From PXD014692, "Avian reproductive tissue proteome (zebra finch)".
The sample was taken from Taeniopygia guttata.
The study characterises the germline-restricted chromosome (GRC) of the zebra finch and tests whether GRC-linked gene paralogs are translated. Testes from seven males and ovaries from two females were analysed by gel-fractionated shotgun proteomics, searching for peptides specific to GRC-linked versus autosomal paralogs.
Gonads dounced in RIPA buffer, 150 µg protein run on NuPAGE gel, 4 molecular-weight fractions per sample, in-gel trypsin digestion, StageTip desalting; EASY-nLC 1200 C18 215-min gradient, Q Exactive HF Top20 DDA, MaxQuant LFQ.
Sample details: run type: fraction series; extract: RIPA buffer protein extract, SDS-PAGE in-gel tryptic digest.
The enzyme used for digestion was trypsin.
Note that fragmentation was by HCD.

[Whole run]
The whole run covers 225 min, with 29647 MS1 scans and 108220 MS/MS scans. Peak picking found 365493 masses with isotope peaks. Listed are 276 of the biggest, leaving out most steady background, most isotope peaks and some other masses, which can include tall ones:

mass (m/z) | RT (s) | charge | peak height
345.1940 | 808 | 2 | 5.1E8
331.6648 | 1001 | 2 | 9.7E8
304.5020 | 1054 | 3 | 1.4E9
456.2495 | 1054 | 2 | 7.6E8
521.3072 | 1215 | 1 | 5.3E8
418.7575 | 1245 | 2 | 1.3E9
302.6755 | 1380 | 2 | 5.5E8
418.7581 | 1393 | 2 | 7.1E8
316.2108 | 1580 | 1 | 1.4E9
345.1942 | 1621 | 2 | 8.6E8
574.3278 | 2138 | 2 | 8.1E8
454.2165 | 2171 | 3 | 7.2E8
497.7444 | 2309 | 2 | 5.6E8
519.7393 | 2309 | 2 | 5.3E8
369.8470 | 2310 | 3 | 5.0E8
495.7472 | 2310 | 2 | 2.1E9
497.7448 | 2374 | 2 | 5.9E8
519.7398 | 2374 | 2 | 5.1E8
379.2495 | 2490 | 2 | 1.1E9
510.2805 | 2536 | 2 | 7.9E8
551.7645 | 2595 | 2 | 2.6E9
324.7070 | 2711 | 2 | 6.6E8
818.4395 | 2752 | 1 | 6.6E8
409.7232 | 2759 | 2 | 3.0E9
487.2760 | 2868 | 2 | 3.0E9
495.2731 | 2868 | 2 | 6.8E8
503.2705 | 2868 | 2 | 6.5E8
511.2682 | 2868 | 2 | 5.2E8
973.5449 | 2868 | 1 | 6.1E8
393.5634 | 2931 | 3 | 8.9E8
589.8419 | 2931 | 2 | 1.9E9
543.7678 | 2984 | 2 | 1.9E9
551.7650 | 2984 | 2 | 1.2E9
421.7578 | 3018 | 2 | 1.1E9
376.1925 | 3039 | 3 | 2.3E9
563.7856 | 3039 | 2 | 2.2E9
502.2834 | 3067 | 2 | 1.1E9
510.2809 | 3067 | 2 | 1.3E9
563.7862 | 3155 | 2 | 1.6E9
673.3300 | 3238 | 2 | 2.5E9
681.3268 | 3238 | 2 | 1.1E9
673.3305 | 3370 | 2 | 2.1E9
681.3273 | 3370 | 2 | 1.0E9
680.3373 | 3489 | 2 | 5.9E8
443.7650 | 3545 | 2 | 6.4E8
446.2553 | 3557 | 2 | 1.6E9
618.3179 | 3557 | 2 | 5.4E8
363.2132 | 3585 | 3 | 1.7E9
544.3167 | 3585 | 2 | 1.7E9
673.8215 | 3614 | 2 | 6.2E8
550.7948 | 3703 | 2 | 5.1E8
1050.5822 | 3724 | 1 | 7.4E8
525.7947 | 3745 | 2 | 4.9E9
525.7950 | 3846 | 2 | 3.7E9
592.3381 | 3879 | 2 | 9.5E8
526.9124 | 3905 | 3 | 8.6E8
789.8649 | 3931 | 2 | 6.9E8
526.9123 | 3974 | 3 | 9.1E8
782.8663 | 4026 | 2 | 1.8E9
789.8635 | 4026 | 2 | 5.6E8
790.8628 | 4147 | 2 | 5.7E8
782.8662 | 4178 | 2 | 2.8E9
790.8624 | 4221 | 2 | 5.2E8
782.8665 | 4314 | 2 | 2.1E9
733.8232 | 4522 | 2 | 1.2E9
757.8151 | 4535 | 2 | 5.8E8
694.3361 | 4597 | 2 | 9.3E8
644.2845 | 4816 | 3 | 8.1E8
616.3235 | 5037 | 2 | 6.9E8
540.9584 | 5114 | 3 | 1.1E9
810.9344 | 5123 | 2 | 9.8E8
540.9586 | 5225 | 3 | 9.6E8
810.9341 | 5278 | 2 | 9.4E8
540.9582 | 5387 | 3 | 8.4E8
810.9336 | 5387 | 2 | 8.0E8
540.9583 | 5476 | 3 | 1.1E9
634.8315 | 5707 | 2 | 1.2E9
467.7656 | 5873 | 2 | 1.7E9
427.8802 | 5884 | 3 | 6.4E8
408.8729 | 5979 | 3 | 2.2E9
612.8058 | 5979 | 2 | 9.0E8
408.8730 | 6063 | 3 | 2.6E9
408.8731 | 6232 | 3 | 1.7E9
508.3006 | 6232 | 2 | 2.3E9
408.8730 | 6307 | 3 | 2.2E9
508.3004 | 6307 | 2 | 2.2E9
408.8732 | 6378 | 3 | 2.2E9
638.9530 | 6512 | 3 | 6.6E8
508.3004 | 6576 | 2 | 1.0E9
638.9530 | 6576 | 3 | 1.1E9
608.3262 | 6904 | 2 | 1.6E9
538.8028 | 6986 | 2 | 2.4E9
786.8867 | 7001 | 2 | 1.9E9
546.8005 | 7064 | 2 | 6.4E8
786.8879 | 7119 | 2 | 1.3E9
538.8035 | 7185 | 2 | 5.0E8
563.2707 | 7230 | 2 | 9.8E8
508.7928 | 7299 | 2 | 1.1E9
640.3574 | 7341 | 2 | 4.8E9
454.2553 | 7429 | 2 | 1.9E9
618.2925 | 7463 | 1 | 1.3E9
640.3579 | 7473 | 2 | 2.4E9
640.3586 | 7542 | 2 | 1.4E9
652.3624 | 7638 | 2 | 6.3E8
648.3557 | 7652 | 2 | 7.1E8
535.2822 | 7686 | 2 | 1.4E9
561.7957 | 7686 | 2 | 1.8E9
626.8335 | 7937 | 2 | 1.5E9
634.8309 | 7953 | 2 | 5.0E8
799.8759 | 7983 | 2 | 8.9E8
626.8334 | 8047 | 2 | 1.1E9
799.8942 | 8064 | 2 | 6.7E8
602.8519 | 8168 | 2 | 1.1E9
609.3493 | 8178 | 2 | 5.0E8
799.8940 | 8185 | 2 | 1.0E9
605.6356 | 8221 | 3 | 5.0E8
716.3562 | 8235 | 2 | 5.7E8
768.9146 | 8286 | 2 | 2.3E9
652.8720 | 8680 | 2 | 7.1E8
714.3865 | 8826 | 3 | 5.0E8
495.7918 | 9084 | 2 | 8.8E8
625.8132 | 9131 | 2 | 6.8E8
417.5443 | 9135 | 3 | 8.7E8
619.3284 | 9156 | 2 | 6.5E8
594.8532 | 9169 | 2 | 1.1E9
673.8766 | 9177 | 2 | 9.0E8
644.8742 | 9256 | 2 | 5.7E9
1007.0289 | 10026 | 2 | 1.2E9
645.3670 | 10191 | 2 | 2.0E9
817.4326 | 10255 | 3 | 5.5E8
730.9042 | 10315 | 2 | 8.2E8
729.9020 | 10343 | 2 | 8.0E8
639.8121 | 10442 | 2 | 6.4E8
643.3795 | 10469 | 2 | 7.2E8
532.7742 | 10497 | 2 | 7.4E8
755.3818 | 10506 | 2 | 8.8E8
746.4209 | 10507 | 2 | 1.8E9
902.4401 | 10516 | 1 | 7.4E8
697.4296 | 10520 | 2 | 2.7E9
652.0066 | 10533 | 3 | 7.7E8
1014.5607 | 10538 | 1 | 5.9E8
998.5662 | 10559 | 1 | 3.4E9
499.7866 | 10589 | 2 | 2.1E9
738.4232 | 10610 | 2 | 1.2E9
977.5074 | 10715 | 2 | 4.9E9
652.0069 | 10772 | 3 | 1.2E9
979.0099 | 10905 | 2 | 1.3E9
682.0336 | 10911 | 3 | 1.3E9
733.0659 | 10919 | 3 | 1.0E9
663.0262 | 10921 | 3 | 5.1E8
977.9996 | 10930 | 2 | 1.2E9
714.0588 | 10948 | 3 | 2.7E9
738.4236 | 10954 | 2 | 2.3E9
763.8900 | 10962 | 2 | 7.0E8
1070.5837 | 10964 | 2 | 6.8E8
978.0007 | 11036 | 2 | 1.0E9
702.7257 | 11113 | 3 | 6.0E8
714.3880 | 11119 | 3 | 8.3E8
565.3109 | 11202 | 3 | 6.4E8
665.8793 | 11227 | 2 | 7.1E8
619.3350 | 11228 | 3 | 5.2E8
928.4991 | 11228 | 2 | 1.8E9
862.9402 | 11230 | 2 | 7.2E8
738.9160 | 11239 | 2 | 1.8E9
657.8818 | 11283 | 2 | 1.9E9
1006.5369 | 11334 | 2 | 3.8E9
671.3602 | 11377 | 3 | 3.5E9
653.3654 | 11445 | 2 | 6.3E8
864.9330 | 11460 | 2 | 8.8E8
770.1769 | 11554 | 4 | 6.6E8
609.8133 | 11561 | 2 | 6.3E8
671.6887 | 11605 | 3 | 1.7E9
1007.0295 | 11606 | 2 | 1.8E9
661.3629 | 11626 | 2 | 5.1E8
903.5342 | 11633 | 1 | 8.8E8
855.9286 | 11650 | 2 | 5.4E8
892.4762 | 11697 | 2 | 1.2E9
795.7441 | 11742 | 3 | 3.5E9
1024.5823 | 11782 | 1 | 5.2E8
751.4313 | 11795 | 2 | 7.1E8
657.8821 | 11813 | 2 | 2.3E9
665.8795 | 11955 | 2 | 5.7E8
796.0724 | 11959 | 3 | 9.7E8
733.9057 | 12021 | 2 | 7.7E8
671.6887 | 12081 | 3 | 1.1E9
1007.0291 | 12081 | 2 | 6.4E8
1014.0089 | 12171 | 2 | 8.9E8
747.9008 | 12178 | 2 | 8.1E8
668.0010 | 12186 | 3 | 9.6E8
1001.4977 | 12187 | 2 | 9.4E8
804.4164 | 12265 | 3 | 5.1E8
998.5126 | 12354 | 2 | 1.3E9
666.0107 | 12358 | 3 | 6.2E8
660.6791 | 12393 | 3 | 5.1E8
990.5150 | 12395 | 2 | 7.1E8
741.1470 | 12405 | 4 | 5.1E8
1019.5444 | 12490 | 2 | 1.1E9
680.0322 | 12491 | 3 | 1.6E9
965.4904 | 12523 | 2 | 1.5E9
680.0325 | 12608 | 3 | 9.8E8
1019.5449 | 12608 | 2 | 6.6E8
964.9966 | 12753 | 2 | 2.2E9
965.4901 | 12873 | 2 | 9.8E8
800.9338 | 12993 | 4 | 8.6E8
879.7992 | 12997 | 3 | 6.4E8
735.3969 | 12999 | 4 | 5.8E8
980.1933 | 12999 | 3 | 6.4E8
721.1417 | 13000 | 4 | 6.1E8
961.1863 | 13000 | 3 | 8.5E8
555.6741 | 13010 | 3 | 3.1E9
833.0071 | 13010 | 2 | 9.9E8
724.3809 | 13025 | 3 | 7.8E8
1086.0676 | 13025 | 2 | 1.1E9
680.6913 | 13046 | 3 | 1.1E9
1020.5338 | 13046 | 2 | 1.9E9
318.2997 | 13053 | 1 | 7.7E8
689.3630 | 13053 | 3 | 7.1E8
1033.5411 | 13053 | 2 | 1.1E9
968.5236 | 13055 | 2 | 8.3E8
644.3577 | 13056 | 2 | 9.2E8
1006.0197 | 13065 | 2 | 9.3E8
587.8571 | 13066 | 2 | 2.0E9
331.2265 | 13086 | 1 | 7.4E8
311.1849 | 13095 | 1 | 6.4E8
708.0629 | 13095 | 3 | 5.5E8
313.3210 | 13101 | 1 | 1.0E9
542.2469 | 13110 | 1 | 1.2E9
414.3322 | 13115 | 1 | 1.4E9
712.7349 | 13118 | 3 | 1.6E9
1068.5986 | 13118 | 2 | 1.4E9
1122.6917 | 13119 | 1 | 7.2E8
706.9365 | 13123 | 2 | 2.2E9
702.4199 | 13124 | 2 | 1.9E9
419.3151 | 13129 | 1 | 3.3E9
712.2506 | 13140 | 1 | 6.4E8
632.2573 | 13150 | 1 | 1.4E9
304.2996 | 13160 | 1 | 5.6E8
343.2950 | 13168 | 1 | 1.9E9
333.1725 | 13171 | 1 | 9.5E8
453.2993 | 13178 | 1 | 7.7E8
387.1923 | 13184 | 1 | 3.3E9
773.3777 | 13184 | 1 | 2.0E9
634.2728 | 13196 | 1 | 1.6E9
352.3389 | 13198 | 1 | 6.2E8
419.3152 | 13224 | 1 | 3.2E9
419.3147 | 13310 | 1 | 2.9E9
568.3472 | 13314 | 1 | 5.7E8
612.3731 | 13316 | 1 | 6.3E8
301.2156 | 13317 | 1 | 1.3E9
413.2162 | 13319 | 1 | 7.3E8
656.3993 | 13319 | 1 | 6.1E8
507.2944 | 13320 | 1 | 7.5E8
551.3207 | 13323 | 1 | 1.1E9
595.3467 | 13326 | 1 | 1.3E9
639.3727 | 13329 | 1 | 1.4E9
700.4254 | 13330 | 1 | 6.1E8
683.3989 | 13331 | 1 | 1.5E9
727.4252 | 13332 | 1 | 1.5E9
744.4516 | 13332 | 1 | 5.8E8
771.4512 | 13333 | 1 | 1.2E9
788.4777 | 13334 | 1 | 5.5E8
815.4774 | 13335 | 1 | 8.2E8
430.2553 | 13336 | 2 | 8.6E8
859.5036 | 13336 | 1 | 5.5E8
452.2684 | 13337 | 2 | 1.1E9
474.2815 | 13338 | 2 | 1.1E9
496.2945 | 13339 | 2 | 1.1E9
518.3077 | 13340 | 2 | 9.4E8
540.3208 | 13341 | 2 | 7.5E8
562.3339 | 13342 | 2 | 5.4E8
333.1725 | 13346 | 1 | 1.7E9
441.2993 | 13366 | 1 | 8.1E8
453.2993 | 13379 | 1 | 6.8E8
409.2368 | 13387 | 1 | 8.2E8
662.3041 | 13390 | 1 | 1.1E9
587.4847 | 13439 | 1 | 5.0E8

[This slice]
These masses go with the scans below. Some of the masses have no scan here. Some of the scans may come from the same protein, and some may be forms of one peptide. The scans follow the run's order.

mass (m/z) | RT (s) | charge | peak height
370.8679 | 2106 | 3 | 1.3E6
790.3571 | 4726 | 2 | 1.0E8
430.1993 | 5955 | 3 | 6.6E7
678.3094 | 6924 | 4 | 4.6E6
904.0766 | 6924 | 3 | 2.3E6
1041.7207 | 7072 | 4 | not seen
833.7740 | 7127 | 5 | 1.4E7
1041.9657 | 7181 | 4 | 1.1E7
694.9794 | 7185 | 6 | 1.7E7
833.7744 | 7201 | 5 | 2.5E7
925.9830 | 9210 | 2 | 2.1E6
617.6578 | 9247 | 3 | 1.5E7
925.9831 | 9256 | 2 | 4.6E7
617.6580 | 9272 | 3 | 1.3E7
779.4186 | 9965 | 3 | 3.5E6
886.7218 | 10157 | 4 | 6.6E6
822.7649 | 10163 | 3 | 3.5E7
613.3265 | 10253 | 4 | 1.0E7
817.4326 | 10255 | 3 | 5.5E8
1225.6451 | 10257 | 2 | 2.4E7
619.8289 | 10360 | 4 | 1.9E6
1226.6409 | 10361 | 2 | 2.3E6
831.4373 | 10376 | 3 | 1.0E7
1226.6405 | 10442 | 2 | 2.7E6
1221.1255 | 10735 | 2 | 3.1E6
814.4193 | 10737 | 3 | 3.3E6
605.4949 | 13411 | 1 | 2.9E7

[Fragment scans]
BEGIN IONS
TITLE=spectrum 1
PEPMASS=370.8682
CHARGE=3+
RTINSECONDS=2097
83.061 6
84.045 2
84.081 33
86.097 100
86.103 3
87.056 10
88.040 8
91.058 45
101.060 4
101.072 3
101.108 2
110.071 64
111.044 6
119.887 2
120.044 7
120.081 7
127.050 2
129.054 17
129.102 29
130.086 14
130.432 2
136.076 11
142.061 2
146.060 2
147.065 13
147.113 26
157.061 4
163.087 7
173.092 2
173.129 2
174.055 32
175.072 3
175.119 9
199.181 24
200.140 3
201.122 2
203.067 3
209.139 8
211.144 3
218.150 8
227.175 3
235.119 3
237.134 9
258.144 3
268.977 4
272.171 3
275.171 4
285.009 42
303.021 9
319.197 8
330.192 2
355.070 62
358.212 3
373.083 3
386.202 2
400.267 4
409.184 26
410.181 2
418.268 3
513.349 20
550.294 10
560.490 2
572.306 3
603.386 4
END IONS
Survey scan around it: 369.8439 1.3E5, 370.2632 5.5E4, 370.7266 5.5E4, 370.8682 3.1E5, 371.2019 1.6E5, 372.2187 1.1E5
Peptide candidates: {"HVGDLGNVTAK": "99%"}
From: Superoxide dismutase [Cu-Zn] (SOD1, H0ZTB6)
Assignments: imm K-NH3 (84.08), imm L/I (86.10), imm N (87.06), imm D (88.04), imm K (101.11), imm H (110.07), y1-H2O (129.10), y1-NH3 (130.09), y1 (147.11), y2-H2O (200.14), y2-NH3 (201.12), a2 (209.14), y2 (218.15), b2 (237.13), y5-NH3++ (258.14), y3 (319.20), int(NVTA) (386.20), b4 (409.18), y4 (418.27), y6-NH3 (572.31)

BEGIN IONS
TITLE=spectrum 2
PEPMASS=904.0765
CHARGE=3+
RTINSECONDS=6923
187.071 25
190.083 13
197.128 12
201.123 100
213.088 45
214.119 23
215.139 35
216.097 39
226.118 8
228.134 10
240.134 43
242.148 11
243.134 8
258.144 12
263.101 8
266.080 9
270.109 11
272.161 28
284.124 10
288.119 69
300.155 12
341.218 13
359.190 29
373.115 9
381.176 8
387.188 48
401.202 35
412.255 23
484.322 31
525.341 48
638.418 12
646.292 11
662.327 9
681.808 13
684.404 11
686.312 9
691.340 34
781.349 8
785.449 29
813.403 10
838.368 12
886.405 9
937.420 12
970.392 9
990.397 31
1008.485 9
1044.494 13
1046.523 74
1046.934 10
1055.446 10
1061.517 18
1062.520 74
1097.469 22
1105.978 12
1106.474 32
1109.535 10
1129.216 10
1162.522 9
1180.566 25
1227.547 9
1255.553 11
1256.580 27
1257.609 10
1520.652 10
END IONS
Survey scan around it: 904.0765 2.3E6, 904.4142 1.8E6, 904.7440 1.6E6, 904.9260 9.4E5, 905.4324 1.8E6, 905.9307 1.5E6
Peptide candidates: {"VTGEITGLADGEHGFHVHEFGDNTNG": "90%"}
From: Superoxide dismutase [Cu-Zn] (SOD1, H0ZTB6)
Assignments: y2 (190.08), b2 (201.12), b3-H2O (240.13), int(GLA) (242.15), b3 (258.14), int(TGE-H2O) (270.11), int(ITG) (272.16), int(TGE) (288.12), int(GEI) (300.16), a4 (359.19), b4 (387.19), int(TGEI) (401.20), y18++ (970.39), y9 (990.40), y20-NH3++ (1046.93), y20++ (1055.45), y21-NH3++ (1097.47), y21++ (1105.98), y22++ (1162.52), y24++ (1255.55)

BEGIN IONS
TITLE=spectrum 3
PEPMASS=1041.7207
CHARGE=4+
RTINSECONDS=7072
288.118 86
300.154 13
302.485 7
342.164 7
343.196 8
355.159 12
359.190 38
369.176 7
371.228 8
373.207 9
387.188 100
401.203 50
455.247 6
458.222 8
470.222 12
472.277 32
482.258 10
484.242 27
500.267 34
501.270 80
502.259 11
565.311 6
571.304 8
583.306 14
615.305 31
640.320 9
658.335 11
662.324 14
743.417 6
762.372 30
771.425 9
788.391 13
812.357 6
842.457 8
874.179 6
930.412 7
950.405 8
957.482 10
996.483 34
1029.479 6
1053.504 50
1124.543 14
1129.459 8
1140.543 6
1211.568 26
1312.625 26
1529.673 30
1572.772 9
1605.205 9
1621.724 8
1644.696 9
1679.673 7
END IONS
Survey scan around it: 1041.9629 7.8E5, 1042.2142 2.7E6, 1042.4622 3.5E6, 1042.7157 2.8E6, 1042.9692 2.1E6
Peptide candidates: {"VTGEITGLADGEHGFHVHEFGDNTNGC(+57.02)TSAGPHFNPEQK": "90%"}
From: Superoxide dismutase [Cu-Zn] (SOD1, H0ZTB6)
Assignments: int(TGE) (288.12), int(GEI) (300.15), int(TGLA) (343.20), int(PEQ) (355.16), a4 (359.19), b4-H2O (369.18), b4 (387.19), int(TGEI) (401.20), a5 (472.28), b5-H2O (482.26), y4-NH3 (484.24), b5 (500.27), y4 (501.27), b6-H2O (583.31), y5 (615.31), b7-H2O (640.32), b7 (658.34), y6 (762.37), b8 (771.43), b9 (842.46), b10 (957.48), y8 (996.48), y9 (1053.50), y10 (1124.54), y11 (1211.57), y12 (1312.63), y14 (1529.67)

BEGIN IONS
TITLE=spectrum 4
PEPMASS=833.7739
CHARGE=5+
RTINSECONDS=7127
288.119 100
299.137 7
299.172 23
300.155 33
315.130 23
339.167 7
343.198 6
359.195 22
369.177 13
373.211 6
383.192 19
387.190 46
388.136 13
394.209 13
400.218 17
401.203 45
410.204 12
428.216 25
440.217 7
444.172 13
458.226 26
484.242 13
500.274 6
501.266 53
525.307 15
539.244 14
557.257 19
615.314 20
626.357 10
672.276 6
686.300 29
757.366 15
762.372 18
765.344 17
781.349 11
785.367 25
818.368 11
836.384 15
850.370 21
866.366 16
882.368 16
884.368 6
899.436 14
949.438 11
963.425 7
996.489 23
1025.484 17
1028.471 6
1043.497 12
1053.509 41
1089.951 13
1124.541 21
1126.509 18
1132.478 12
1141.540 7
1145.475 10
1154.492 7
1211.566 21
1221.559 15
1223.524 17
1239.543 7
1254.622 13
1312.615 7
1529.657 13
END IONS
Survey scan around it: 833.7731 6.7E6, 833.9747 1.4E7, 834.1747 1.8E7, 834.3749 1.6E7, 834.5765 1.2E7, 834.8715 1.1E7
Against scan 3, this peptide measures about 0.98 Da heavier. Shared peaks include that scan's y5, y6, y8, y9, y10, y11, y12 and y14.
Peptide candidates: {"VTGEITGLADGEHGFHVHEFGDNTN(+0.98)GC(+57.02)TSAGPHFNPEQK": "75%", "VTGEITGLADGEHGFHVHEFGDN(+0.98)TNGC(+57.02)TSAGPHFNPEQK": "5%"}
Same sequence; the site is what is uncertain.
From: Superoxide dismutase [Cu-Zn] (SOD1, H0ZTB6)
Assignments for the first candidate: int(TGE) (288.12), int(GEI) (300.16), int(TGLA) (343.20), a4 (359.20), b4-H2O (369.18), b4 (387.19), int(TGEI) (401.20), y4-NH3 (484.24), b5 (500.27), y4 (501.27), y5 (615.31), y6 (762.37), y14++ (765.34), y7 (899.44), y8 (996.49), y9 (1053.51), y20++ (1089.95), y10 (1124.54), y21-H2O++ (1145.48), y21++ (1154.49), y11 (1211.57), y12 (1312.62), y14 (1529.66)

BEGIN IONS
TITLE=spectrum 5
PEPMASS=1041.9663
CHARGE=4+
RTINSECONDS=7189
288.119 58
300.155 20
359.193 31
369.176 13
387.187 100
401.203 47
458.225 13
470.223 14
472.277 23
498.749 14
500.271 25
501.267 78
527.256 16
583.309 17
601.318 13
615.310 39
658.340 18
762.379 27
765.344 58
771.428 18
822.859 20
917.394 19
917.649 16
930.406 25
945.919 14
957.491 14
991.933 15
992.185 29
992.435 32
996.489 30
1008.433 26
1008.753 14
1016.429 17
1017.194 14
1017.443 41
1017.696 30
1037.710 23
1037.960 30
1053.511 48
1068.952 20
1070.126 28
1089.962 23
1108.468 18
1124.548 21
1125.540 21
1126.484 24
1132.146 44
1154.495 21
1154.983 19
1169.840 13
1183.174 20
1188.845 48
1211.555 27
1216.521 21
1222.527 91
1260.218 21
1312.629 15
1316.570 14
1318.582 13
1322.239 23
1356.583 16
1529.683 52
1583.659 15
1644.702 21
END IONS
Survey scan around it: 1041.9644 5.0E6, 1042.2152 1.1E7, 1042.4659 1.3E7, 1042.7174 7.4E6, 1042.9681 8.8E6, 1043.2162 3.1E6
Relative to scan 3, the neutral mass is about 0.98 Da heavier. Recurring here: that scan's y4, y5, y6, y8, y9, y10, y12 and y14.
Peptide candidates: {"VTGEITGLADGEHGFHVHEFGDNTN(+0.98)GC(+57.02)TSAGPHFNPEQK": "98%"}
From: Superoxide dismutase [Cu-Zn] (SOD1, H0ZTB6)
Assignments: int(TGE) (288.12), int(GEI) (300.16), a4 (359.19), b4-H2O (369.18), b4 (387.19), int(TGEI) (401.20), a5 (472.28), y8++ (498.75), b5 (500.27), y4 (501.27), y9++ (527.26), b6-H2O (583.31), b6 (601.32), y5 (615.31), b7 (658.34), y6 (762.38), y14++ (765.34), b8 (771.43), y15++ (822.86), y17++ (930.41), b10 (957.49), y37++++ (991.93), y37++++ M+1 (992.19), y37++++ M+2 (992.44), y8 (996.49), y19++ (1016.43), y38++++ (1017.19), y38++++ M+1 (1017.44), y38++++ M+2 (1017.70), precursor-NH3++++ (1037.71), precursor-NH3++++ M+1 (1037.96), y9 (1053.51), y29+++ (1070.13), y20++ (1089.96), y30+++ (1108.47), y10 (1124.55), b12-H2O (1125.54), y31+++ (1132.15), y32+++ (1169.84), y33+++ (1188.85), y34+++ (1222.53), y35+++ (1260.22), y12 (1312.63), b25++ (1318.58), y37+++ (1322.24), y14 (1529.68), y15 (1644.70)

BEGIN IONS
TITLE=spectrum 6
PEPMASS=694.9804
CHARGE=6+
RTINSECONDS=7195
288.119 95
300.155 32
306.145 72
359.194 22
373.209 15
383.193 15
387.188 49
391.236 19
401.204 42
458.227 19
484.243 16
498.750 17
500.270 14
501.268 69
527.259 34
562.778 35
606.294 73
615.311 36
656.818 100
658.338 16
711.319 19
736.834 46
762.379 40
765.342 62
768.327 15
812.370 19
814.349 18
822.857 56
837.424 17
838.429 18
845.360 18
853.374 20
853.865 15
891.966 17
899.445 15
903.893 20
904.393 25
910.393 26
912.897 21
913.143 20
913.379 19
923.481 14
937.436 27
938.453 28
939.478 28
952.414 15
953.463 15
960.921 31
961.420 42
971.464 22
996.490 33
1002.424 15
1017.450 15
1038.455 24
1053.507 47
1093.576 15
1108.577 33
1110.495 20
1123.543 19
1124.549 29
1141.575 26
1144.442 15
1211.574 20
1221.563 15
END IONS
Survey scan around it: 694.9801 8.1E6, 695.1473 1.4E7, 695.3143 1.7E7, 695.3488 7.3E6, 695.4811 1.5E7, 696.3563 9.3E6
Same neutral mass as scan 5, at another charge and at about the same time. The peaks in common include that scan's y6, y8, y8++, y9, y9++, y10, y14++ and y15++.
Peptide candidates: {"VTGEITGLADGEHGFHVHEFGDNTN(+0.98)GC(+57.02)TSAGPHFNPEQK": "80%"}
From: Superoxide dismutase [Cu-Zn] (SOD1, H0ZTB6), if the peptide is right
Assignments: int(TGE) (288.12), int(GEI) (300.16), a4 (359.19), b4 (387.19), int(TGEI) (401.20), y4-NH3 (484.24), y8++ (498.75), b5 (500.27), y4 (501.27), y9++ (527.26), y10++ (562.78), y11++ (606.29), y5 (615.31), y12++ (656.82), b7 (658.34), y13++ (736.83), y6 (762.38), y14++ (765.34), y15-NH3++ (814.35), y15++ (822.86), y7 (899.45), b10-H2O (939.48), y8 (996.49), y9 (1053.51), y10 (1124.55), y11 (1211.57)

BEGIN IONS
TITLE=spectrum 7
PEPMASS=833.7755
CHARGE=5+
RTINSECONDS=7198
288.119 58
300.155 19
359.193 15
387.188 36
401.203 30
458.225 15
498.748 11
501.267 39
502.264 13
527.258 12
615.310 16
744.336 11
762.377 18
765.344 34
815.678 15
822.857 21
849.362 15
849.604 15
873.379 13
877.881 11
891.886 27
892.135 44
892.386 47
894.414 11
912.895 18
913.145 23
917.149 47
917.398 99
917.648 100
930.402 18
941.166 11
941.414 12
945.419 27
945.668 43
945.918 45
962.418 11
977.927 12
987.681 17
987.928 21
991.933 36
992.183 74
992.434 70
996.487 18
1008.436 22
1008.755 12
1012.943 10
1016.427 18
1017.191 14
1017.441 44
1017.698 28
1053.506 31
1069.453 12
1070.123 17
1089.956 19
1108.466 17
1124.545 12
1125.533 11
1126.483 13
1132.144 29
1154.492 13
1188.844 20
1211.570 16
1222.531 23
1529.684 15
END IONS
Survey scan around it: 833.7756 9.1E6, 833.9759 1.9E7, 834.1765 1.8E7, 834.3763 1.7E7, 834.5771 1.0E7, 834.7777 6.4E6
Same neutral mass as scan 5, in a different charge state and at about the same time. Recurring here: that scan's y17++, y19++, y20++, y29+++, y30+++, y31+++, y33+++ and y34+++.
Peptide candidates: {"VTGEITGLADGEHGFHVHEFGDNTN(+0.98)GC(+57.02)TSAGPHFNPEQK": "98%"}
From: Superoxide dismutase [Cu-Zn] (SOD1, H0ZTB6)
Assignments: int(TGE) (288.12), int(GEI) (300.16), a4 (359.19), b4 (387.19), int(TGEI) (401.20), y8++ (498.75), y4 (501.27), y9++ (527.26), y5 (615.31), y6 (762.38), y14++ (765.34), y22+++ (815.68), y15++ (822.86), y16++ (873.38), y17++ (930.40), y26+++ (962.42), y8 (996.49), y19++ (1016.43), y9 (1053.51), y29+++ (1070.12), y20++ (1089.96), y30+++ (1108.47), y10 (1124.55), b12-H2O (1125.53), y31+++ (1132.14), y21++ (1154.49), y33+++ (1188.84), y11 (1211.57), y34+++ (1222.53), y14 (1529.68)

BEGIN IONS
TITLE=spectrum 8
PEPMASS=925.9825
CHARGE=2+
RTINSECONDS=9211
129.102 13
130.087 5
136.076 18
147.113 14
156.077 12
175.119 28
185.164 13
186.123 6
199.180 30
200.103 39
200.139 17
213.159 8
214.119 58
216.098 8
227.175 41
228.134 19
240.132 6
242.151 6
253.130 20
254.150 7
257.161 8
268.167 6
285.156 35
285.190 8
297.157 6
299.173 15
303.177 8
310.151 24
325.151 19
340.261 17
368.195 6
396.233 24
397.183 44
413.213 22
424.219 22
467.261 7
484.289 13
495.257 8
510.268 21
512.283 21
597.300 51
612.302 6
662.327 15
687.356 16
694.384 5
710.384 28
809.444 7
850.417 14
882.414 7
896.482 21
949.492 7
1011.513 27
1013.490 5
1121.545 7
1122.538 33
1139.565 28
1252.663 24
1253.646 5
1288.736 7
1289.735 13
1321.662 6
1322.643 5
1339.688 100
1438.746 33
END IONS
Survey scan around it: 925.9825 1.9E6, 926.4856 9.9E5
Peptide candidates: {"GGVAQVSIQDSVISLSGPH": "99%"}
From: Superoxide dismutase [Cu-Zn] (SOD1, H0ZTB6)
Assignments: y1 (156.08), int(VI-CO) (185.16), a3 (186.12), int(AQ) (200.10), int(QV-CO) (200.14), int(VI) (213.16), b3 (214.12), int(QV) (228.13), int(IQ) (242.15), y2 (253.13), a4 (257.16), b4 (285.16), int(VAQ) (299.17), y3 (310.15), y4 (397.18), b5 (413.21), a6 (484.29), b6-NH3 (495.26), y5 (510.27), b6 (512.28), y6 (597.30), b8-H2O (694.38), y7 (710.38), y8 (809.44), y9 (896.48), y10 (1011.51), y11-NH3 (1122.54), y11 (1139.57), y12 (1252.66), y13-H2O (1321.66), y13 (1339.69), y14 (1438.75)

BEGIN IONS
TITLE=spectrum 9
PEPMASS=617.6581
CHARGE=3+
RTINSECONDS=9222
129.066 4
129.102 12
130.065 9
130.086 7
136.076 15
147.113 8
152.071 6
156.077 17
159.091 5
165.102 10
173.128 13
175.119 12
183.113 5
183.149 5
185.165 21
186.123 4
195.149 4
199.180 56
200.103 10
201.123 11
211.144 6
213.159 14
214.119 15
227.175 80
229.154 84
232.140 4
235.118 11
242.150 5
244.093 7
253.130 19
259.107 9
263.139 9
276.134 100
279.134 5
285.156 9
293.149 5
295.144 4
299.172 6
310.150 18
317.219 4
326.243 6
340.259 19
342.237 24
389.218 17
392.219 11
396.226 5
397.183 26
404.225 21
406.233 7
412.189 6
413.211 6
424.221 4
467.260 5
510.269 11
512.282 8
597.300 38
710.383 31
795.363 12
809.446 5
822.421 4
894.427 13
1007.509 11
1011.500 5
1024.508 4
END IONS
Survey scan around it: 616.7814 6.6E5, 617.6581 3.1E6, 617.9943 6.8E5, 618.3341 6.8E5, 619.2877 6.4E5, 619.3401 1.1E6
Same neutral mass as scan 8, in a different charge state and at about the same time. Recurring here: scan 8's y2, y3, y4, y5, y6, y7, y8 and y10.
Peptide candidates: {"GGVAQVSIQDSVISLSGPH": "99%"}
From: Superoxide dismutase [Cu-Zn] (SOD1, H0ZTB6)
Assignments: y1 (156.08), a3 (186.12), b3 (214.12), y2-H2O (235.12), y2 (253.13), b4 (285.16), int(VAQ) (299.17), y3 (310.15), y8-H2O++ (396.23), y4 (397.18), b5 (413.21), y5 (510.27), b6 (512.28), y6 (597.30), y7 (710.38), y8 (809.45), y10 (1011.50), b11-H2O (1024.51)

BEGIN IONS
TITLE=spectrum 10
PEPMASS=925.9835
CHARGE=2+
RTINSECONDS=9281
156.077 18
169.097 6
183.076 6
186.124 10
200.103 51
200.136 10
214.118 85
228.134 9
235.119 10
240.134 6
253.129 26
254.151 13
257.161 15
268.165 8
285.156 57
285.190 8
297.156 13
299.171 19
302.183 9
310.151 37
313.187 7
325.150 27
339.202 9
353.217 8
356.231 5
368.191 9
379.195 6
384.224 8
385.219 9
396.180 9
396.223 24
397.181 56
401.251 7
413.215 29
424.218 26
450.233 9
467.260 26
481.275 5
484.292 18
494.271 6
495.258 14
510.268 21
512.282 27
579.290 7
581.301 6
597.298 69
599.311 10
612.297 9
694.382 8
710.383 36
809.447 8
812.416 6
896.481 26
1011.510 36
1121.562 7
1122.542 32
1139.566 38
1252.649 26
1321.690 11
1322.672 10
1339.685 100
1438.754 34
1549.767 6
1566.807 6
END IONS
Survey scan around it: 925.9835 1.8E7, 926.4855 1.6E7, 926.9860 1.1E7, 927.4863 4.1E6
Same neutral mass as scan 9, at another charge. Recurring here: scan 9's y2, y3, y4, y5, y6, y7, y8 and y10.
Peptide candidates: {"GGVAQVSIQDSVISLSGPH": "99%"}
From: Superoxide dismutase [Cu-Zn] (SOD1, H0ZTB6)
Assignments: y1 (156.08), a3 (186.12), int(AQ) (200.10), b3 (214.12), int(QV) (228.13), y2-H2O (235.12), y2 (253.13), a4 (257.16), b4 (285.16), int(VAQ) (299.17), y3 (310.15), a5 (385.22), y4 (397.18), b5 (413.22), b6-H2O (494.27), b6-NH3 (495.26), y5 (510.27), b6 (512.28), y6-H2O (579.29), b7-H2O (581.30), y6 (597.30), b7 (599.31), b8-H2O (694.38), y7 (710.38), y8 (809.45), y9 (896.48), y10 (1011.51), y11-H2O (1121.56), y11-NH3 (1122.54), y11 (1139.57), y12 (1252.65), y13-NH3 (1322.67), y13 (1339.69), y14 (1438.75), y15-NH3 (1549.77), y15 (1566.81)

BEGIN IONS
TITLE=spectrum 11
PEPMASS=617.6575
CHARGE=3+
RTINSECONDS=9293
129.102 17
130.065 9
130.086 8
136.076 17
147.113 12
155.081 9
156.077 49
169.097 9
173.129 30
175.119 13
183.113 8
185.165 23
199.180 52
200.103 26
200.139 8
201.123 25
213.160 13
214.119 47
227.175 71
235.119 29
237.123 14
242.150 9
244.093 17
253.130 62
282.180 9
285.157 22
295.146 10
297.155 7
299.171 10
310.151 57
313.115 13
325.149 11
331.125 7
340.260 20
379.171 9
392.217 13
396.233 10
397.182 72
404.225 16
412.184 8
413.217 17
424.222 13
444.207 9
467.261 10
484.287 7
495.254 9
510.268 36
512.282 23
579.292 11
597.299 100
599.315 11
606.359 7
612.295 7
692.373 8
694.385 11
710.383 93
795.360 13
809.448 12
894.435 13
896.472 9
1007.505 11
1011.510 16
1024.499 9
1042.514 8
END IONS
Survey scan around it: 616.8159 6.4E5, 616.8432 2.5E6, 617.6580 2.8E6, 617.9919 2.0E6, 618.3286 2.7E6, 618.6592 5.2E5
The same neutral mass as scan 8, at another charge. Recurring here: scan 8's y2, y3, y4, y5, y6, y7, y8 and y10.
Peptide candidates: {"GGVAQVSIQDSVISLSGPH": "99%"}
From: Superoxide dismutase [Cu-Zn] (SOD1, H0ZTB6)
Assignments: int(GP) (155.08), y1 (156.08), int(SI-CO) (173.13), int(SI-H2O) (183.11), int(VI-CO) (185.17), int(AQ) (200.10), int(SI) (201.12), int(VI) (213.16), b3 (214.12), y2-H2O (235.12), int(IQ) (242.15), int(QD) (244.09), y2 (253.13), b4 (285.16), int(VAQ) (299.17), y3 (310.15), int(QDS-H2O) (313.12), int(QDS) (331.13), y4-H2O (379.17), y4 (397.18), b5 (413.22), int(SIQD) (444.21), a6 (484.29), b6-NH3 (495.25), y5 (510.27), b6 (512.28), y6-H2O (579.29), y6 (597.30), b7 (599.32), y7-H2O (692.37), b8-H2O (694.39), y7 (710.38), y8 (809.45), y10 (1011.51), b11-H2O (1024.50), b11 (1042.51)

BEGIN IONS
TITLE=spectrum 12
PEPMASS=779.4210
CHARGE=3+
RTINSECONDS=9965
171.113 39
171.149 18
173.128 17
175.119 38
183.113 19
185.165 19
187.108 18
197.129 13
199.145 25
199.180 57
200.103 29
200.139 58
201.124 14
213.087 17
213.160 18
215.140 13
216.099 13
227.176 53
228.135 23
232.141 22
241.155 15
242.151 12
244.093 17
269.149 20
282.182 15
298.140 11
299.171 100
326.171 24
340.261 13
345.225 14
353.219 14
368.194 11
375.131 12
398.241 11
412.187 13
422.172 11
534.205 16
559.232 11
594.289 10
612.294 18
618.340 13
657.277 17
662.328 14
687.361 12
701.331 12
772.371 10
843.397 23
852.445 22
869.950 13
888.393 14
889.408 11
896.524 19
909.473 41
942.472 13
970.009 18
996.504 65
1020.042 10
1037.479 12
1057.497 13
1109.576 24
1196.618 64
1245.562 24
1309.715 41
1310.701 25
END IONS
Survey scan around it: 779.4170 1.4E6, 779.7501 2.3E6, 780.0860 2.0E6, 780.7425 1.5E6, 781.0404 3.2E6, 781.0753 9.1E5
Peptide candidates: {"VAQVSIQDSVISLSGPHC(+57.02)IIGR": "99%"}
From: Superoxide dismutase [Cu-Zn] (SOD1, H0ZTB6)
Assignments: b2 (171.11), y1 (175.12), y2 (232.14), b3 (299.17), y3 (345.23), b4 (398.24), y5 (618.34), y7 (852.45), y16++ (869.95), y8 (909.47), y18++ (970.01), y9 (996.50), y11 (1196.62), y12 (1309.72)

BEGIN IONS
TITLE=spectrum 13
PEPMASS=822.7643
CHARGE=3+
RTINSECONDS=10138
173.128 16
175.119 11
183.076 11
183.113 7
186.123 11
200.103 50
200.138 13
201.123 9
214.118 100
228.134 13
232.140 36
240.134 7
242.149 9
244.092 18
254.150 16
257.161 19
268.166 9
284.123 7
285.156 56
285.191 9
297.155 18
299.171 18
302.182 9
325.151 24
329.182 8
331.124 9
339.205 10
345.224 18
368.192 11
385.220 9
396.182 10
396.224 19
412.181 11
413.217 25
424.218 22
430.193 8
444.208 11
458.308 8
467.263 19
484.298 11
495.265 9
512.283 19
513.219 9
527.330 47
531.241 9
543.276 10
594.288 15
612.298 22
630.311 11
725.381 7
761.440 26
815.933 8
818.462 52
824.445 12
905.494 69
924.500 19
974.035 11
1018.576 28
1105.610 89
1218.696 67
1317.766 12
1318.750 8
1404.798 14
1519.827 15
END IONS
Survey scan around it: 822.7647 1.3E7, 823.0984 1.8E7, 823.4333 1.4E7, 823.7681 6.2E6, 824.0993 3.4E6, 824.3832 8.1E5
Peptide candidates: {"GGVAQVSIQDSVISLSGPH(+15.99)C(+57.02)IIGR": "20%", "GGVAQVSIQDSVISLSGP(+15.99)HC(+57.02)IIGR": "15%"}
Same sequence; the site is what is uncertain.
From: Superoxide dismutase [Cu-Zn] (SOD1, H0ZTB6), if the peptide is right
Assignments for the first candidate: y1 (175.12), a3 (186.12), b3 (214.12), int(GVA) (228.13), y2 (232.14), a4 (257.16), b4 (285.16), int(VAQ) (299.17), int(SIQ) (329.18), int(QDS) (331.12), y3 (345.22), a5 (385.22), b5 (413.22), int(QDSV) (430.19), int(SIQD) (444.21), y4 (458.31), b6 (512.28)

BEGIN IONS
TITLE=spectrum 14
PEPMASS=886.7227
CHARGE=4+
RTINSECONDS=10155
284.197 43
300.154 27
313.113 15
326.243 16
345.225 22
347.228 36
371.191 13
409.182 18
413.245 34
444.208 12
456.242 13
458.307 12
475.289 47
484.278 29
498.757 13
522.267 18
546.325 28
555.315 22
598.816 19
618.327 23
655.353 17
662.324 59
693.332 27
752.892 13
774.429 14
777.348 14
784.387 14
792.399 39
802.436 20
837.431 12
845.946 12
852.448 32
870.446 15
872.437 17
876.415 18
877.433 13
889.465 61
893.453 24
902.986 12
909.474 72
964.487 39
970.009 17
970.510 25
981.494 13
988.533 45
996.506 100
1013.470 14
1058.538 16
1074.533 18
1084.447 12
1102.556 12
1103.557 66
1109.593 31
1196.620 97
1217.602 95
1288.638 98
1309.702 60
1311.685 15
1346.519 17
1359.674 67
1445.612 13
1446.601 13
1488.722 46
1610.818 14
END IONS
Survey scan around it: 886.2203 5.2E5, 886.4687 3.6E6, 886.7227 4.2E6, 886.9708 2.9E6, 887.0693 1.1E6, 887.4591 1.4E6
Peptide candidates: {"HVGDLGNVTAKGGVAQVSIQDSVISLSGPHC(+57.02)IIGR with an M+2 precursor": "98%"}
From: Superoxide dismutase [Cu-Zn] (SOD1, H0ZTB6)
Assignments: int(IIG) (284.20), y3 (345.23), b4 (409.18), int(SIQD) (444.21), y4 (458.31), y9++ (498.76), b5 (522.27), y11++ (598.82), y12++ (655.35), b7 (693.33), b16++ (752.89), b8 (792.40), b17++ (802.44), b18-NH3++ (837.43), b18++ (845.95), y7 (852.45), b9-NH3 (876.42), b9 (893.45), y8 (909.47), b10 (964.49), y18++ (970.01), y18++ M+1 (970.51), y29+++ (988.53), y9 (996.51), b22-H2O++ (1058.54), y10 (1109.59), y11 (1196.62), y12 (1309.70), y15 (1610.82)

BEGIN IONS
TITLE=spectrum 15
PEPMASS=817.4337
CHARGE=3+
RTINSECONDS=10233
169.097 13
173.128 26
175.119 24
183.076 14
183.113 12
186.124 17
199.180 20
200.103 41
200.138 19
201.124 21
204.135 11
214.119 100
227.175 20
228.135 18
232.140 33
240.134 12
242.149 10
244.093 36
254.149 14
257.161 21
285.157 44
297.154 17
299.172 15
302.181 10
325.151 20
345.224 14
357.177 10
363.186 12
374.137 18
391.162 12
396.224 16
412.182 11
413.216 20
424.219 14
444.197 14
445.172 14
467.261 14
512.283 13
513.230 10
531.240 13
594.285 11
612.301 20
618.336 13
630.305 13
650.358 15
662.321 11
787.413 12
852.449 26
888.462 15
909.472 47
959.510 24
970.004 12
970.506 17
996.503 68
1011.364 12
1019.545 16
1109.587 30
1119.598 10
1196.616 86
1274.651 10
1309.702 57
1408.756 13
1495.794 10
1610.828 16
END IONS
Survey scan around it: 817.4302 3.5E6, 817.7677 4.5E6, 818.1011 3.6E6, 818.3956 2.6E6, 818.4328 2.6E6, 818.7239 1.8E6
Compared with scan 12, the neutral mass is about 114.04 Da heavier. The peaks in common include scan 12's y3, y5, y7, y8, y9, y11, y12 and y18++. Shifted by that mass: that scan's b2 to 285.16 (b4 here), b3 to 413.22 (b5 here), b4 to 512.28 (b6 here).
Peptide candidates: {"GGVAQVSIQDSVISLSGPHC(+57.02)IIGR": "99%"}
From: Superoxide dismutase [Cu-Zn] (SOD1, H0ZTB6)
Assignments: int(SI-CO) (173.13), y1 (175.12), int(SI-H2O) (183.11), a3 (186.12), int(II-CO) (199.18), int(AQ) (200.10), int(QV-CO) (200.14), int(SI) (201.12), b3 (214.12), int(II) (227.18), int(QV) (228.14), y2 (232.14), int(IQ) (242.15), int(QD) (244.09), a4 (257.16), b4 (285.16), int(VAQ) (299.17), y3 (345.22), int(IQD) (357.18), b5 (413.22), b6 (512.28), y5 (618.34), y7 (852.45), y8 (909.47), y18++ (970.00), y18++ M+1 (970.51), y9 (996.50), y19++ (1019.55), y10 (1109.59), y11 (1196.62), y12 (1309.70), y13 (1408.76), y14 (1495.79), y15 (1610.83)

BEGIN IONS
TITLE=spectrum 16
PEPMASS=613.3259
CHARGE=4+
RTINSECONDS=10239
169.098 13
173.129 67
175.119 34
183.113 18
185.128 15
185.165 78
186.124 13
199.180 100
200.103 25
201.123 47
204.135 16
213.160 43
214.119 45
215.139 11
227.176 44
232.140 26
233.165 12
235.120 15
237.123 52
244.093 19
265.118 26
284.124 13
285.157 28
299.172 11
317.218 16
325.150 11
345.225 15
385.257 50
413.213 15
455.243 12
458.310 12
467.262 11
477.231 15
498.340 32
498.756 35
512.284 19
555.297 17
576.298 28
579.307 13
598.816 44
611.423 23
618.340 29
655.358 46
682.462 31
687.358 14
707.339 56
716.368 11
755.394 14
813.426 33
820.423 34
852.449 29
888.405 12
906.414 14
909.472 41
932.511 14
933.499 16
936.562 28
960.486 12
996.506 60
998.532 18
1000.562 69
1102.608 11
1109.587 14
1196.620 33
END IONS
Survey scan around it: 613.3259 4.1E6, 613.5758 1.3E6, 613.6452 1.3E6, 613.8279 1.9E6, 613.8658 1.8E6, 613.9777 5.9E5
Same neutral mass as scan 15, at another charge and at about the same time. Recurring here: that scan's y2, y3, y5, y7, y8, y9, y10 and y11.
Peptide candidates: {"GGVAQVSIQDSVISLSGPHC(+57.02)IIGR": "99%"}
From: Superoxide dismutase [Cu-Zn] (SOD1, H0ZTB6)
Assignments: y1 (175.12), a3 (186.12), b3 (214.12), y2 (232.14), b4 (285.16), int(VAQ) (299.17), y3 (345.23), b5 (413.21), y8++ (455.24), y4 (458.31), y9++ (498.76), b6 (512.28), y10++ (555.30), y11++ (598.82), y5 (618.34), y12++ (655.36), y6 (755.39), y7 (852.45), y8 (909.47), y9 (996.51), y10 (1109.59), y11 (1196.62)
Probably mixed in: IAEGFTDTALIMVDNTK (3+), giving b2 (185.13), y4 (477.23), y5 (576.30), y6 (707.34), y7 (820.42)

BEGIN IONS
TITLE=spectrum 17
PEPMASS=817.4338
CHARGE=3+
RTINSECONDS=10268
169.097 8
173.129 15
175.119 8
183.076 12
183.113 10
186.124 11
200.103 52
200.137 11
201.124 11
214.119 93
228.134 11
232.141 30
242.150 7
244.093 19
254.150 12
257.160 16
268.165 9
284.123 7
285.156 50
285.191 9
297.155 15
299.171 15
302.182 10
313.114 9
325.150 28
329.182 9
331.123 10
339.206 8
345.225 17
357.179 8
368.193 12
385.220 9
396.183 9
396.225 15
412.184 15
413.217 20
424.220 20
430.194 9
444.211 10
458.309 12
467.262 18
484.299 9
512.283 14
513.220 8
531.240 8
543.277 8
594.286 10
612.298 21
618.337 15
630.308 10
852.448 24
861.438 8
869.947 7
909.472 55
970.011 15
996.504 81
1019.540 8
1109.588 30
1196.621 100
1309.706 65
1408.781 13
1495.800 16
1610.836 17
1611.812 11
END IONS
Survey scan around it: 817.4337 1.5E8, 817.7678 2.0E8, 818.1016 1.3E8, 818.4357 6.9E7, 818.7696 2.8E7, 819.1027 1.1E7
Same precursor as scan 15. The peaks in common include that scan's y10, y11, y12, y13, y14, y15, y18++ and y19++.
Peptide candidates: {"GGVAQVSIQDSVISLSGPHC(+57.02)IIGR": "99%"}
From: Superoxide dismutase [Cu-Zn] (SOD1, H0ZTB6)
Assignments: int(SI-CO) (173.13), y1 (175.12), int(SI-H2O) (183.11), a3 (186.12), int(AQ) (200.10), int(SI) (201.12), b3 (214.12), int(QV) (228.13), y2 (232.14), int(IQ) (242.15), int(QD) (244.09), a4 (257.16), b4 (285.16), int(VAQ) (299.17), int(QDS-H2O) (313.11), int(SIQ) (329.18), int(QDS) (331.12), y3 (345.23), int(IQD) (357.18), a5 (385.22), b5 (413.22), int(QDSV) (430.19), int(SIQD) (444.21), y4 (458.31), b6 (512.28), y5 (618.34), y7 (852.45), y16-NH3++ (861.44), y16++ (869.95), y8 (909.47), y18++ (970.01), y9 (996.50), y19++ (1019.54), y10 (1109.59), y11 (1196.62), y12 (1309.71), y13 (1408.78), y14 (1495.80), y15 (1610.84)

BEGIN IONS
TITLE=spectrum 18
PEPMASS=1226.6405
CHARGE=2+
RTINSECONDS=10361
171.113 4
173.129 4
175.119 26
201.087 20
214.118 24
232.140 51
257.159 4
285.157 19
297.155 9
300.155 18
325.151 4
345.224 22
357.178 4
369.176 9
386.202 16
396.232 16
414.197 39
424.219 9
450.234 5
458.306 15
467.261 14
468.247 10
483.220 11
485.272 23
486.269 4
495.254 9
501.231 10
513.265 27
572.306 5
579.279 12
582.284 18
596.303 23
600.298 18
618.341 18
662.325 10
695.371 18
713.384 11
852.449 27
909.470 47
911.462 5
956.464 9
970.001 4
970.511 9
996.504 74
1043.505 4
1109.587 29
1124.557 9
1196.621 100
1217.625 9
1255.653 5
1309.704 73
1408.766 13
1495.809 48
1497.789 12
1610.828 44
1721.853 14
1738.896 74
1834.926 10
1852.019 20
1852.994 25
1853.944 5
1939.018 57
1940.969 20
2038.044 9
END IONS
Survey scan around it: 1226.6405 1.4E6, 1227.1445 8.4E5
Peptide candidates: {"GGVAQ(+0.98)VSIQDSVISLSGPHC(+57.02)IIGR with an M+1 precursor": "90%"}
From: Superoxide dismutase [Cu-Zn] (SOD1, H0ZTB6)
Assignments: int(VA) (171.11), y1 (175.12), int(AQ(+0.98)) (201.09), b3 (214.12), y2 (232.14), a4 (257.16), b4 (285.16), int(VAQ(+0.98)) (300.16), y3 (345.22), int(IQD) (357.18), a5 (386.20), b5 (414.20), y4 (458.31), a6 (485.27), b6-H2O (495.25), b6 (513.27), a7 (572.31), b7-H2O (582.28), b7 (600.30), y5 (618.34), b8-H2O (695.37), b8 (713.38), y7 (852.45), y8 (909.47), b10 (956.46), y18++ (970.00), y18++ M+1 (970.51), y9 (996.50), b11 (1043.51), y10 (1109.59), b12-H2O (1124.56), y11 (1196.62), precursor-NH3++ (1217.63), b13 (1255.65), y12 (1309.70), y13 (1408.77), y14 (1495.81), y15 (1610.83), y16-NH3 (1721.85), y16 (1738.90), y17-NH3 (1834.93), y18 (1939.02)

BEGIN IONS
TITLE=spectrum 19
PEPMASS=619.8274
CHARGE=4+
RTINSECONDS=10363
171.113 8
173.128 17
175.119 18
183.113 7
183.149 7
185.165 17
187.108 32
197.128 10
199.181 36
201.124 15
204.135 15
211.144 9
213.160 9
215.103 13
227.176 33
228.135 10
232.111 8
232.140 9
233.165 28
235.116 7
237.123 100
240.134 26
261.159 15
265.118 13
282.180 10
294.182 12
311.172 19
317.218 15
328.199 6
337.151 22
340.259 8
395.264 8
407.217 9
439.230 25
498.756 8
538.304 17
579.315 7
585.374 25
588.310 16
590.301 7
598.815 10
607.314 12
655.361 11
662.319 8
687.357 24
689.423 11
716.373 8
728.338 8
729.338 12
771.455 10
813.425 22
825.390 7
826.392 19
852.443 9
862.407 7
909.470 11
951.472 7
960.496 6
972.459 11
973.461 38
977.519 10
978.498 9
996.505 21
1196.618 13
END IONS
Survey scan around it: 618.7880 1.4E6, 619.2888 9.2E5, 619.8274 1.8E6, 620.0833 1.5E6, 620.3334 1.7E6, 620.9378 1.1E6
Peptide candidates: {"(+26.02)-GGVAQVSIQDSVISLSGPHC(+57.02)IIGR": "40%"}
From: Superoxide dismutase [Cu-Zn] (SOD1, H0ZTB6), if the peptide is right
Assignments: y1 (175.12), int(GVA) (228.14), y2 (232.14), b3 (240.13), b4 (311.17), y3-NH3 (328.20), b5 (439.23), y9++ (498.76), b6 (538.30), y11-NH3++ (590.30), y11++ (598.82), b7-H2O (607.31), y12++ (655.36), y8 (909.47), y9-H2O (978.50), y9 (996.51), y11 (1196.62)

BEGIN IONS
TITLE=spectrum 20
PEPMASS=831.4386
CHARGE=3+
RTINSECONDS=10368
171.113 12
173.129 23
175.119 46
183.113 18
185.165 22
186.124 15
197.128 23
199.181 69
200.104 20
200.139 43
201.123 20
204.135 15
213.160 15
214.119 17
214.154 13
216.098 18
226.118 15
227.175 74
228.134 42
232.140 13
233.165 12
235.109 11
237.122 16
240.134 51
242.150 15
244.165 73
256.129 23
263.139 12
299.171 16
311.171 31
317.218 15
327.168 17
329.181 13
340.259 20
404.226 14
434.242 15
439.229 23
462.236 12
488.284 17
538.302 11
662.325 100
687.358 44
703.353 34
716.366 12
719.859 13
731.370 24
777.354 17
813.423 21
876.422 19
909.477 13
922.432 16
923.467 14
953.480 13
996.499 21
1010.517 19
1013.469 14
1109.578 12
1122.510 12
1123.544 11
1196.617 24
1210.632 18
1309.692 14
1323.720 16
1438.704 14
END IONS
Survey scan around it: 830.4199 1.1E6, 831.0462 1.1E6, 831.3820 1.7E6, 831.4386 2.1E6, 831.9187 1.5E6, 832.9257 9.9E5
Peptide candidates: {"(+42.01)-GGVAQVSIQDSVISLSGPHC(+57.02)IIGR": "30%"}
From: Superoxide dismutase [Cu-Zn] (SOD1, H0ZTB6), if the peptide is right
Assignments: y1 (175.12), a3 (228.13), y2 (232.14), b3 (256.13), a4 (299.17), b4 (327.17), y8 (909.48), y9 (996.50), y19-H2O++ (1010.52), y10 (1109.58), y11 (1196.62), y12 (1309.69)

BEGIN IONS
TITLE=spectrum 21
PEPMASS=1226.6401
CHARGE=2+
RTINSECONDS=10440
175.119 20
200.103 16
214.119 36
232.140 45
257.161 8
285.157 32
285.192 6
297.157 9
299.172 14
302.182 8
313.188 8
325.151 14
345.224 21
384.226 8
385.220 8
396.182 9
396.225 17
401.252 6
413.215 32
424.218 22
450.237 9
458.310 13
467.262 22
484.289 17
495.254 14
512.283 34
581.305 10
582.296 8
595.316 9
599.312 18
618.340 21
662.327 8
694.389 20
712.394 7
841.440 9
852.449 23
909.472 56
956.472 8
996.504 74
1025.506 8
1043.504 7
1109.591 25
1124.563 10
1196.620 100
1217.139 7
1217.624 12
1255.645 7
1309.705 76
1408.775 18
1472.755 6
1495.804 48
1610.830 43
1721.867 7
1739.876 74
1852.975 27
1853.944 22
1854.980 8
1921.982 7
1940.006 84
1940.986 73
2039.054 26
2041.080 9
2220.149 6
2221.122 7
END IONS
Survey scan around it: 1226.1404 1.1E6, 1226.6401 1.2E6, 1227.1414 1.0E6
Peptide candidates: {"GGVAQVSIQ(+0.98)DSVISLSGPHC(+57.02)IIGR with an M+1 precursor": "90%"}
From: Superoxide dismutase [Cu-Zn] (SOD1, H0ZTB6)
Assignments: y1 (175.12), int(AQ) (200.10), b3 (214.12), y2 (232.14), a4 (257.16), b4 (285.16), int(VAQ) (299.17), y3 (345.22), a5 (385.22), b5 (413.22), y4 (458.31), a6 (484.29), b6-NH3 (495.25), b6 (512.28), b7-H2O (581.31), b7 (599.31), y5 (618.34), b8-H2O (694.39), b8 (712.39), b9 (841.44), y7 (852.45), y8 (909.47), b10 (956.47), y9 (996.50), b11 (1043.50), y10 (1109.59), b12-H2O (1124.56), y11 (1196.62), precursor-H2O++ (1217.14), precursor-NH3++ (1217.62), b13 (1255.65), y12 (1309.71), y13 (1408.78), y14 (1495.80), y15 (1610.83), y16-H2O (1721.87), y16 (1739.88), y17 (1852.98), y18-H2O (1921.98), y18 (1940.01), y19 (2039.05), b22 (2220.15), y21-NH3 (2221.12)

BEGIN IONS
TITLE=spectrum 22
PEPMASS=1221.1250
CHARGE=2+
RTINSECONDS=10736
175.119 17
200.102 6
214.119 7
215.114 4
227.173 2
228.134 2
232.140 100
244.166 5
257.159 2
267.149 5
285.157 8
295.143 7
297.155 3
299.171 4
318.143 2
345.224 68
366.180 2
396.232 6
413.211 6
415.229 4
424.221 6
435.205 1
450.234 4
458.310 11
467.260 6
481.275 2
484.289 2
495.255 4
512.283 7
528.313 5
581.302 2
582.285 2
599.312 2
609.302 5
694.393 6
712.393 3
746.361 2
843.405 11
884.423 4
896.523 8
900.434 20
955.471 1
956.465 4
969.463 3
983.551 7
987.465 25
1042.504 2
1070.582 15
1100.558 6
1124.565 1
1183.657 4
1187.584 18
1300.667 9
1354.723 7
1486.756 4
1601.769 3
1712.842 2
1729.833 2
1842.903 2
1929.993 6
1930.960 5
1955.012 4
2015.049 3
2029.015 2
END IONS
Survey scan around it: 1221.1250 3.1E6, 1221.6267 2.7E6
Against scan 16, the neutral mass is about 9.04 Da lighter. The peaks in common include scan 16's b3, b4, b5, b6, y1, y2, y3 and y4. Moved by the same mass: scan 16's y5 to 609.30, y6 to 746.36, y7 to 843.41, y8 to 900.43, y9 to 987.47.
Peptide candidates: {"GGVAQVSIQDSVISLSGPHC(+47.98)IIGR": "90%"}
From: Superoxide dismutase [Cu-Zn] (SOD1, H0ZTB6)
Assignments: y1 (175.12), int(AQ) (200.10), b3 (214.12), y2-NH3 (215.11), int(II) (227.17), int(QV) (228.13), y2 (232.14), a4 (257.16), b4-H2O (267.15), b4 (285.16), int(VAQ) (299.17), y3 (345.22), b5 (413.21), y4 (458.31), a6 (484.29), b6-NH3 (495.26), b6 (512.28), b7-H2O (581.30), b7-NH3 (582.29), b7 (599.31), y5 (609.30), b8-H2O (694.39), b8 (712.39), y6 (746.36), y7 (843.41), y8 (900.43), b10 (955.47), y18-H2O++ (956.47), y9-H2O (969.46), y9 (987.47), b11 (1042.50), y10 (1100.56), b12-NH3 (1124.57), y11 (1187.58), y12 (1300.67), y14 (1486.76), y15 (1601.77), y16-NH3 (1712.84), y16 (1729.83), y17 (1842.90), y18 (1929.99), y19 (2029.02)

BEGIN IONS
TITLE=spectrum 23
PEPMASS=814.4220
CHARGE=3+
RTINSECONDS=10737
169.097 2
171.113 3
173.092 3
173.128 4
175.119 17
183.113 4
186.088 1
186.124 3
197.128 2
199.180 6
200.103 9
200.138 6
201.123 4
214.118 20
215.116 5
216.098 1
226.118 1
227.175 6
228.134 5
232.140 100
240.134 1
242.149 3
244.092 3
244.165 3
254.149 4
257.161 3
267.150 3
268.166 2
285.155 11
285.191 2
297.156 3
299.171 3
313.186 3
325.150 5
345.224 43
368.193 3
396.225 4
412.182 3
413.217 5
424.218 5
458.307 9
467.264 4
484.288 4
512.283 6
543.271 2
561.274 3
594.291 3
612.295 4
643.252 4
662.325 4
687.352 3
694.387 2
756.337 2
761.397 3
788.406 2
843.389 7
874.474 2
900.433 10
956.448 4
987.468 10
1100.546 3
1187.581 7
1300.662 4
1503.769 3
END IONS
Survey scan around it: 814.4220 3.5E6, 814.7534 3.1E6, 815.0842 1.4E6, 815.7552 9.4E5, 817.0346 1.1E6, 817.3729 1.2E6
The same neutral mass as scan 22, at another charge and at about the same time. Shared peaks include that scan's y2, y3, y4, y8, y9, y10, y11 and y12.
Peptide candidates: {"GGVAQVSIQDSVISLSGPHC(+47.98)IIGR": "85%"}
From: Superoxide dismutase [Cu-Zn] (SOD1, H0ZTB6)
Assignments: int(VA) (171.11), int(SI-CO) (173.13), y1 (175.12), int(SI-H2O) (183.11), a3 (186.12), int(II-CO) (199.18), int(AQ) (200.10), int(QV-CO) (200.14), int(SI) (201.12), b3 (214.12), y2-NH3 (215.12), int(QD-CO) (216.10), int(II) (227.18), int(QV) (228.13), y2 (232.14), int(IQ) (242.15), int(QD) (244.09), a4 (257.16), b4 (285.16), int(VAQ) (299.17), y3 (345.22), b5 (413.22), y4 (458.31), a6 (484.29), b6 (512.28), y11++ (594.29), b8-H2O (694.39), y8 (900.43), y9 (987.47), y10 (1100.55), y11 (1187.58), y12 (1300.66)

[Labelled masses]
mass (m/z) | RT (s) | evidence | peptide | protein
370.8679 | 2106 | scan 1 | HVGDLGNVTAK | SOD1
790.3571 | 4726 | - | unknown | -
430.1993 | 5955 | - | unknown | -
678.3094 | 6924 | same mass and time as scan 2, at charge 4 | VTGEITGLADGEHGFHVHEFGDNTNG | SOD1
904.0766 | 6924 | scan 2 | VTGEITGLADGEHGFHVHEFGDNTNG | SOD1
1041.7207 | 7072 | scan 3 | VTGEITGLADGEHGFHVHEFGDNTNGC(+57.02)TSAGPHFNPEQK | SOD1
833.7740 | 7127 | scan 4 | VTGEITGLADGEHGFHVHEFGDNTN(+0.98)GC(+57.02)TSAGPHFNPEQK (site uncertain) | SOD1
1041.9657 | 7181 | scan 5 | VTGEITGLADGEHGFHVHEFGDNTN(+0.98)GC(+57.02)TSAGPHFNPEQK | SOD1
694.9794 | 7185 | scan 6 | VTGEITGLADGEHGFHVHEFGDNTN(+0.98)GC(+57.02)TSAGPHFNPEQK (uncertain) | SOD1, if the peptide is right
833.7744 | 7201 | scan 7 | VTGEITGLADGEHGFHVHEFGDNTN(+0.98)GC(+57.02)TSAGPHFNPEQK | SOD1
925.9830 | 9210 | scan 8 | GGVAQVSIQDSVISLSGPH | SOD1
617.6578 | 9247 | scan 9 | GGVAQVSIQDSVISLSGPH | SOD1
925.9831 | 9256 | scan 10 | GGVAQVSIQDSVISLSGPH | SOD1
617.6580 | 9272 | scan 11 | GGVAQVSIQDSVISLSGPH | SOD1
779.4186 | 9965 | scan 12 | VAQVSIQDSVISLSGPHC(+57.02)IIGR | SOD1
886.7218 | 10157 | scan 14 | HVGDLGNVTAKGGVAQVSIQDSVISLSGPHC(+57.02)IIGR with an M+2 precursor | SOD1
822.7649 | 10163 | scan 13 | GGVAQVSIQDSVISLSGPH(+15.99)C(+57.02)IIGR (only a guess) | SOD1, if the peptide is right
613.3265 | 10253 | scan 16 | GGVAQVSIQDSVISLSGPHC(+57.02)IIGR | SOD1
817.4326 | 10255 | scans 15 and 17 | GGVAQVSIQDSVISLSGPHC(+57.02)IIGR | SOD1
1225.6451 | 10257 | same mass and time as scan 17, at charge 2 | GGVAQVSIQDSVISLSGPHC(+57.02)IIGR | SOD1
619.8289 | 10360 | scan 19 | (+26.02)-GGVAQVSIQDSVISLSGPHC(+57.02)IIGR (only a guess) | SOD1, if the peptide is right
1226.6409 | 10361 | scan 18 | GGVAQ(+0.98)VSIQDSVISLSGPHC(+57.02)IIGR with an M+1 precursor | SOD1
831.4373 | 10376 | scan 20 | (+42.01)-GGVAQVSIQDSVISLSGPHC(+57.02)IIGR (only a guess) | SOD1, if the peptide is right
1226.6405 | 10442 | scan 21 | GGVAQVSIQ(+0.98)DSVISLSGPHC(+57.02)IIGR with an M+1 precursor | SOD1
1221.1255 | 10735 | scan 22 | GGVAQVSIQDSVISLSGPHC(+47.98)IIGR | SOD1
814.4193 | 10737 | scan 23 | GGVAQVSIQDSVISLSGPHC(+47.98)IIGR | SOD1
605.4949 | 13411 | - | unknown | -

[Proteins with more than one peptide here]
- Scans 1, 2, 3, 4, 5, 7, 8, 9, 10, 11, 12, 14, 15, 16, 17, 18, 21, 22 and 23: 7 peptides of Superoxide dismutase [Cu-Zn] (SOD1, H0ZTB6). These scans cover residues 51-89 and 100-134 of its 173 residues. Scans 6, 13, 19 and 20 may belong here too.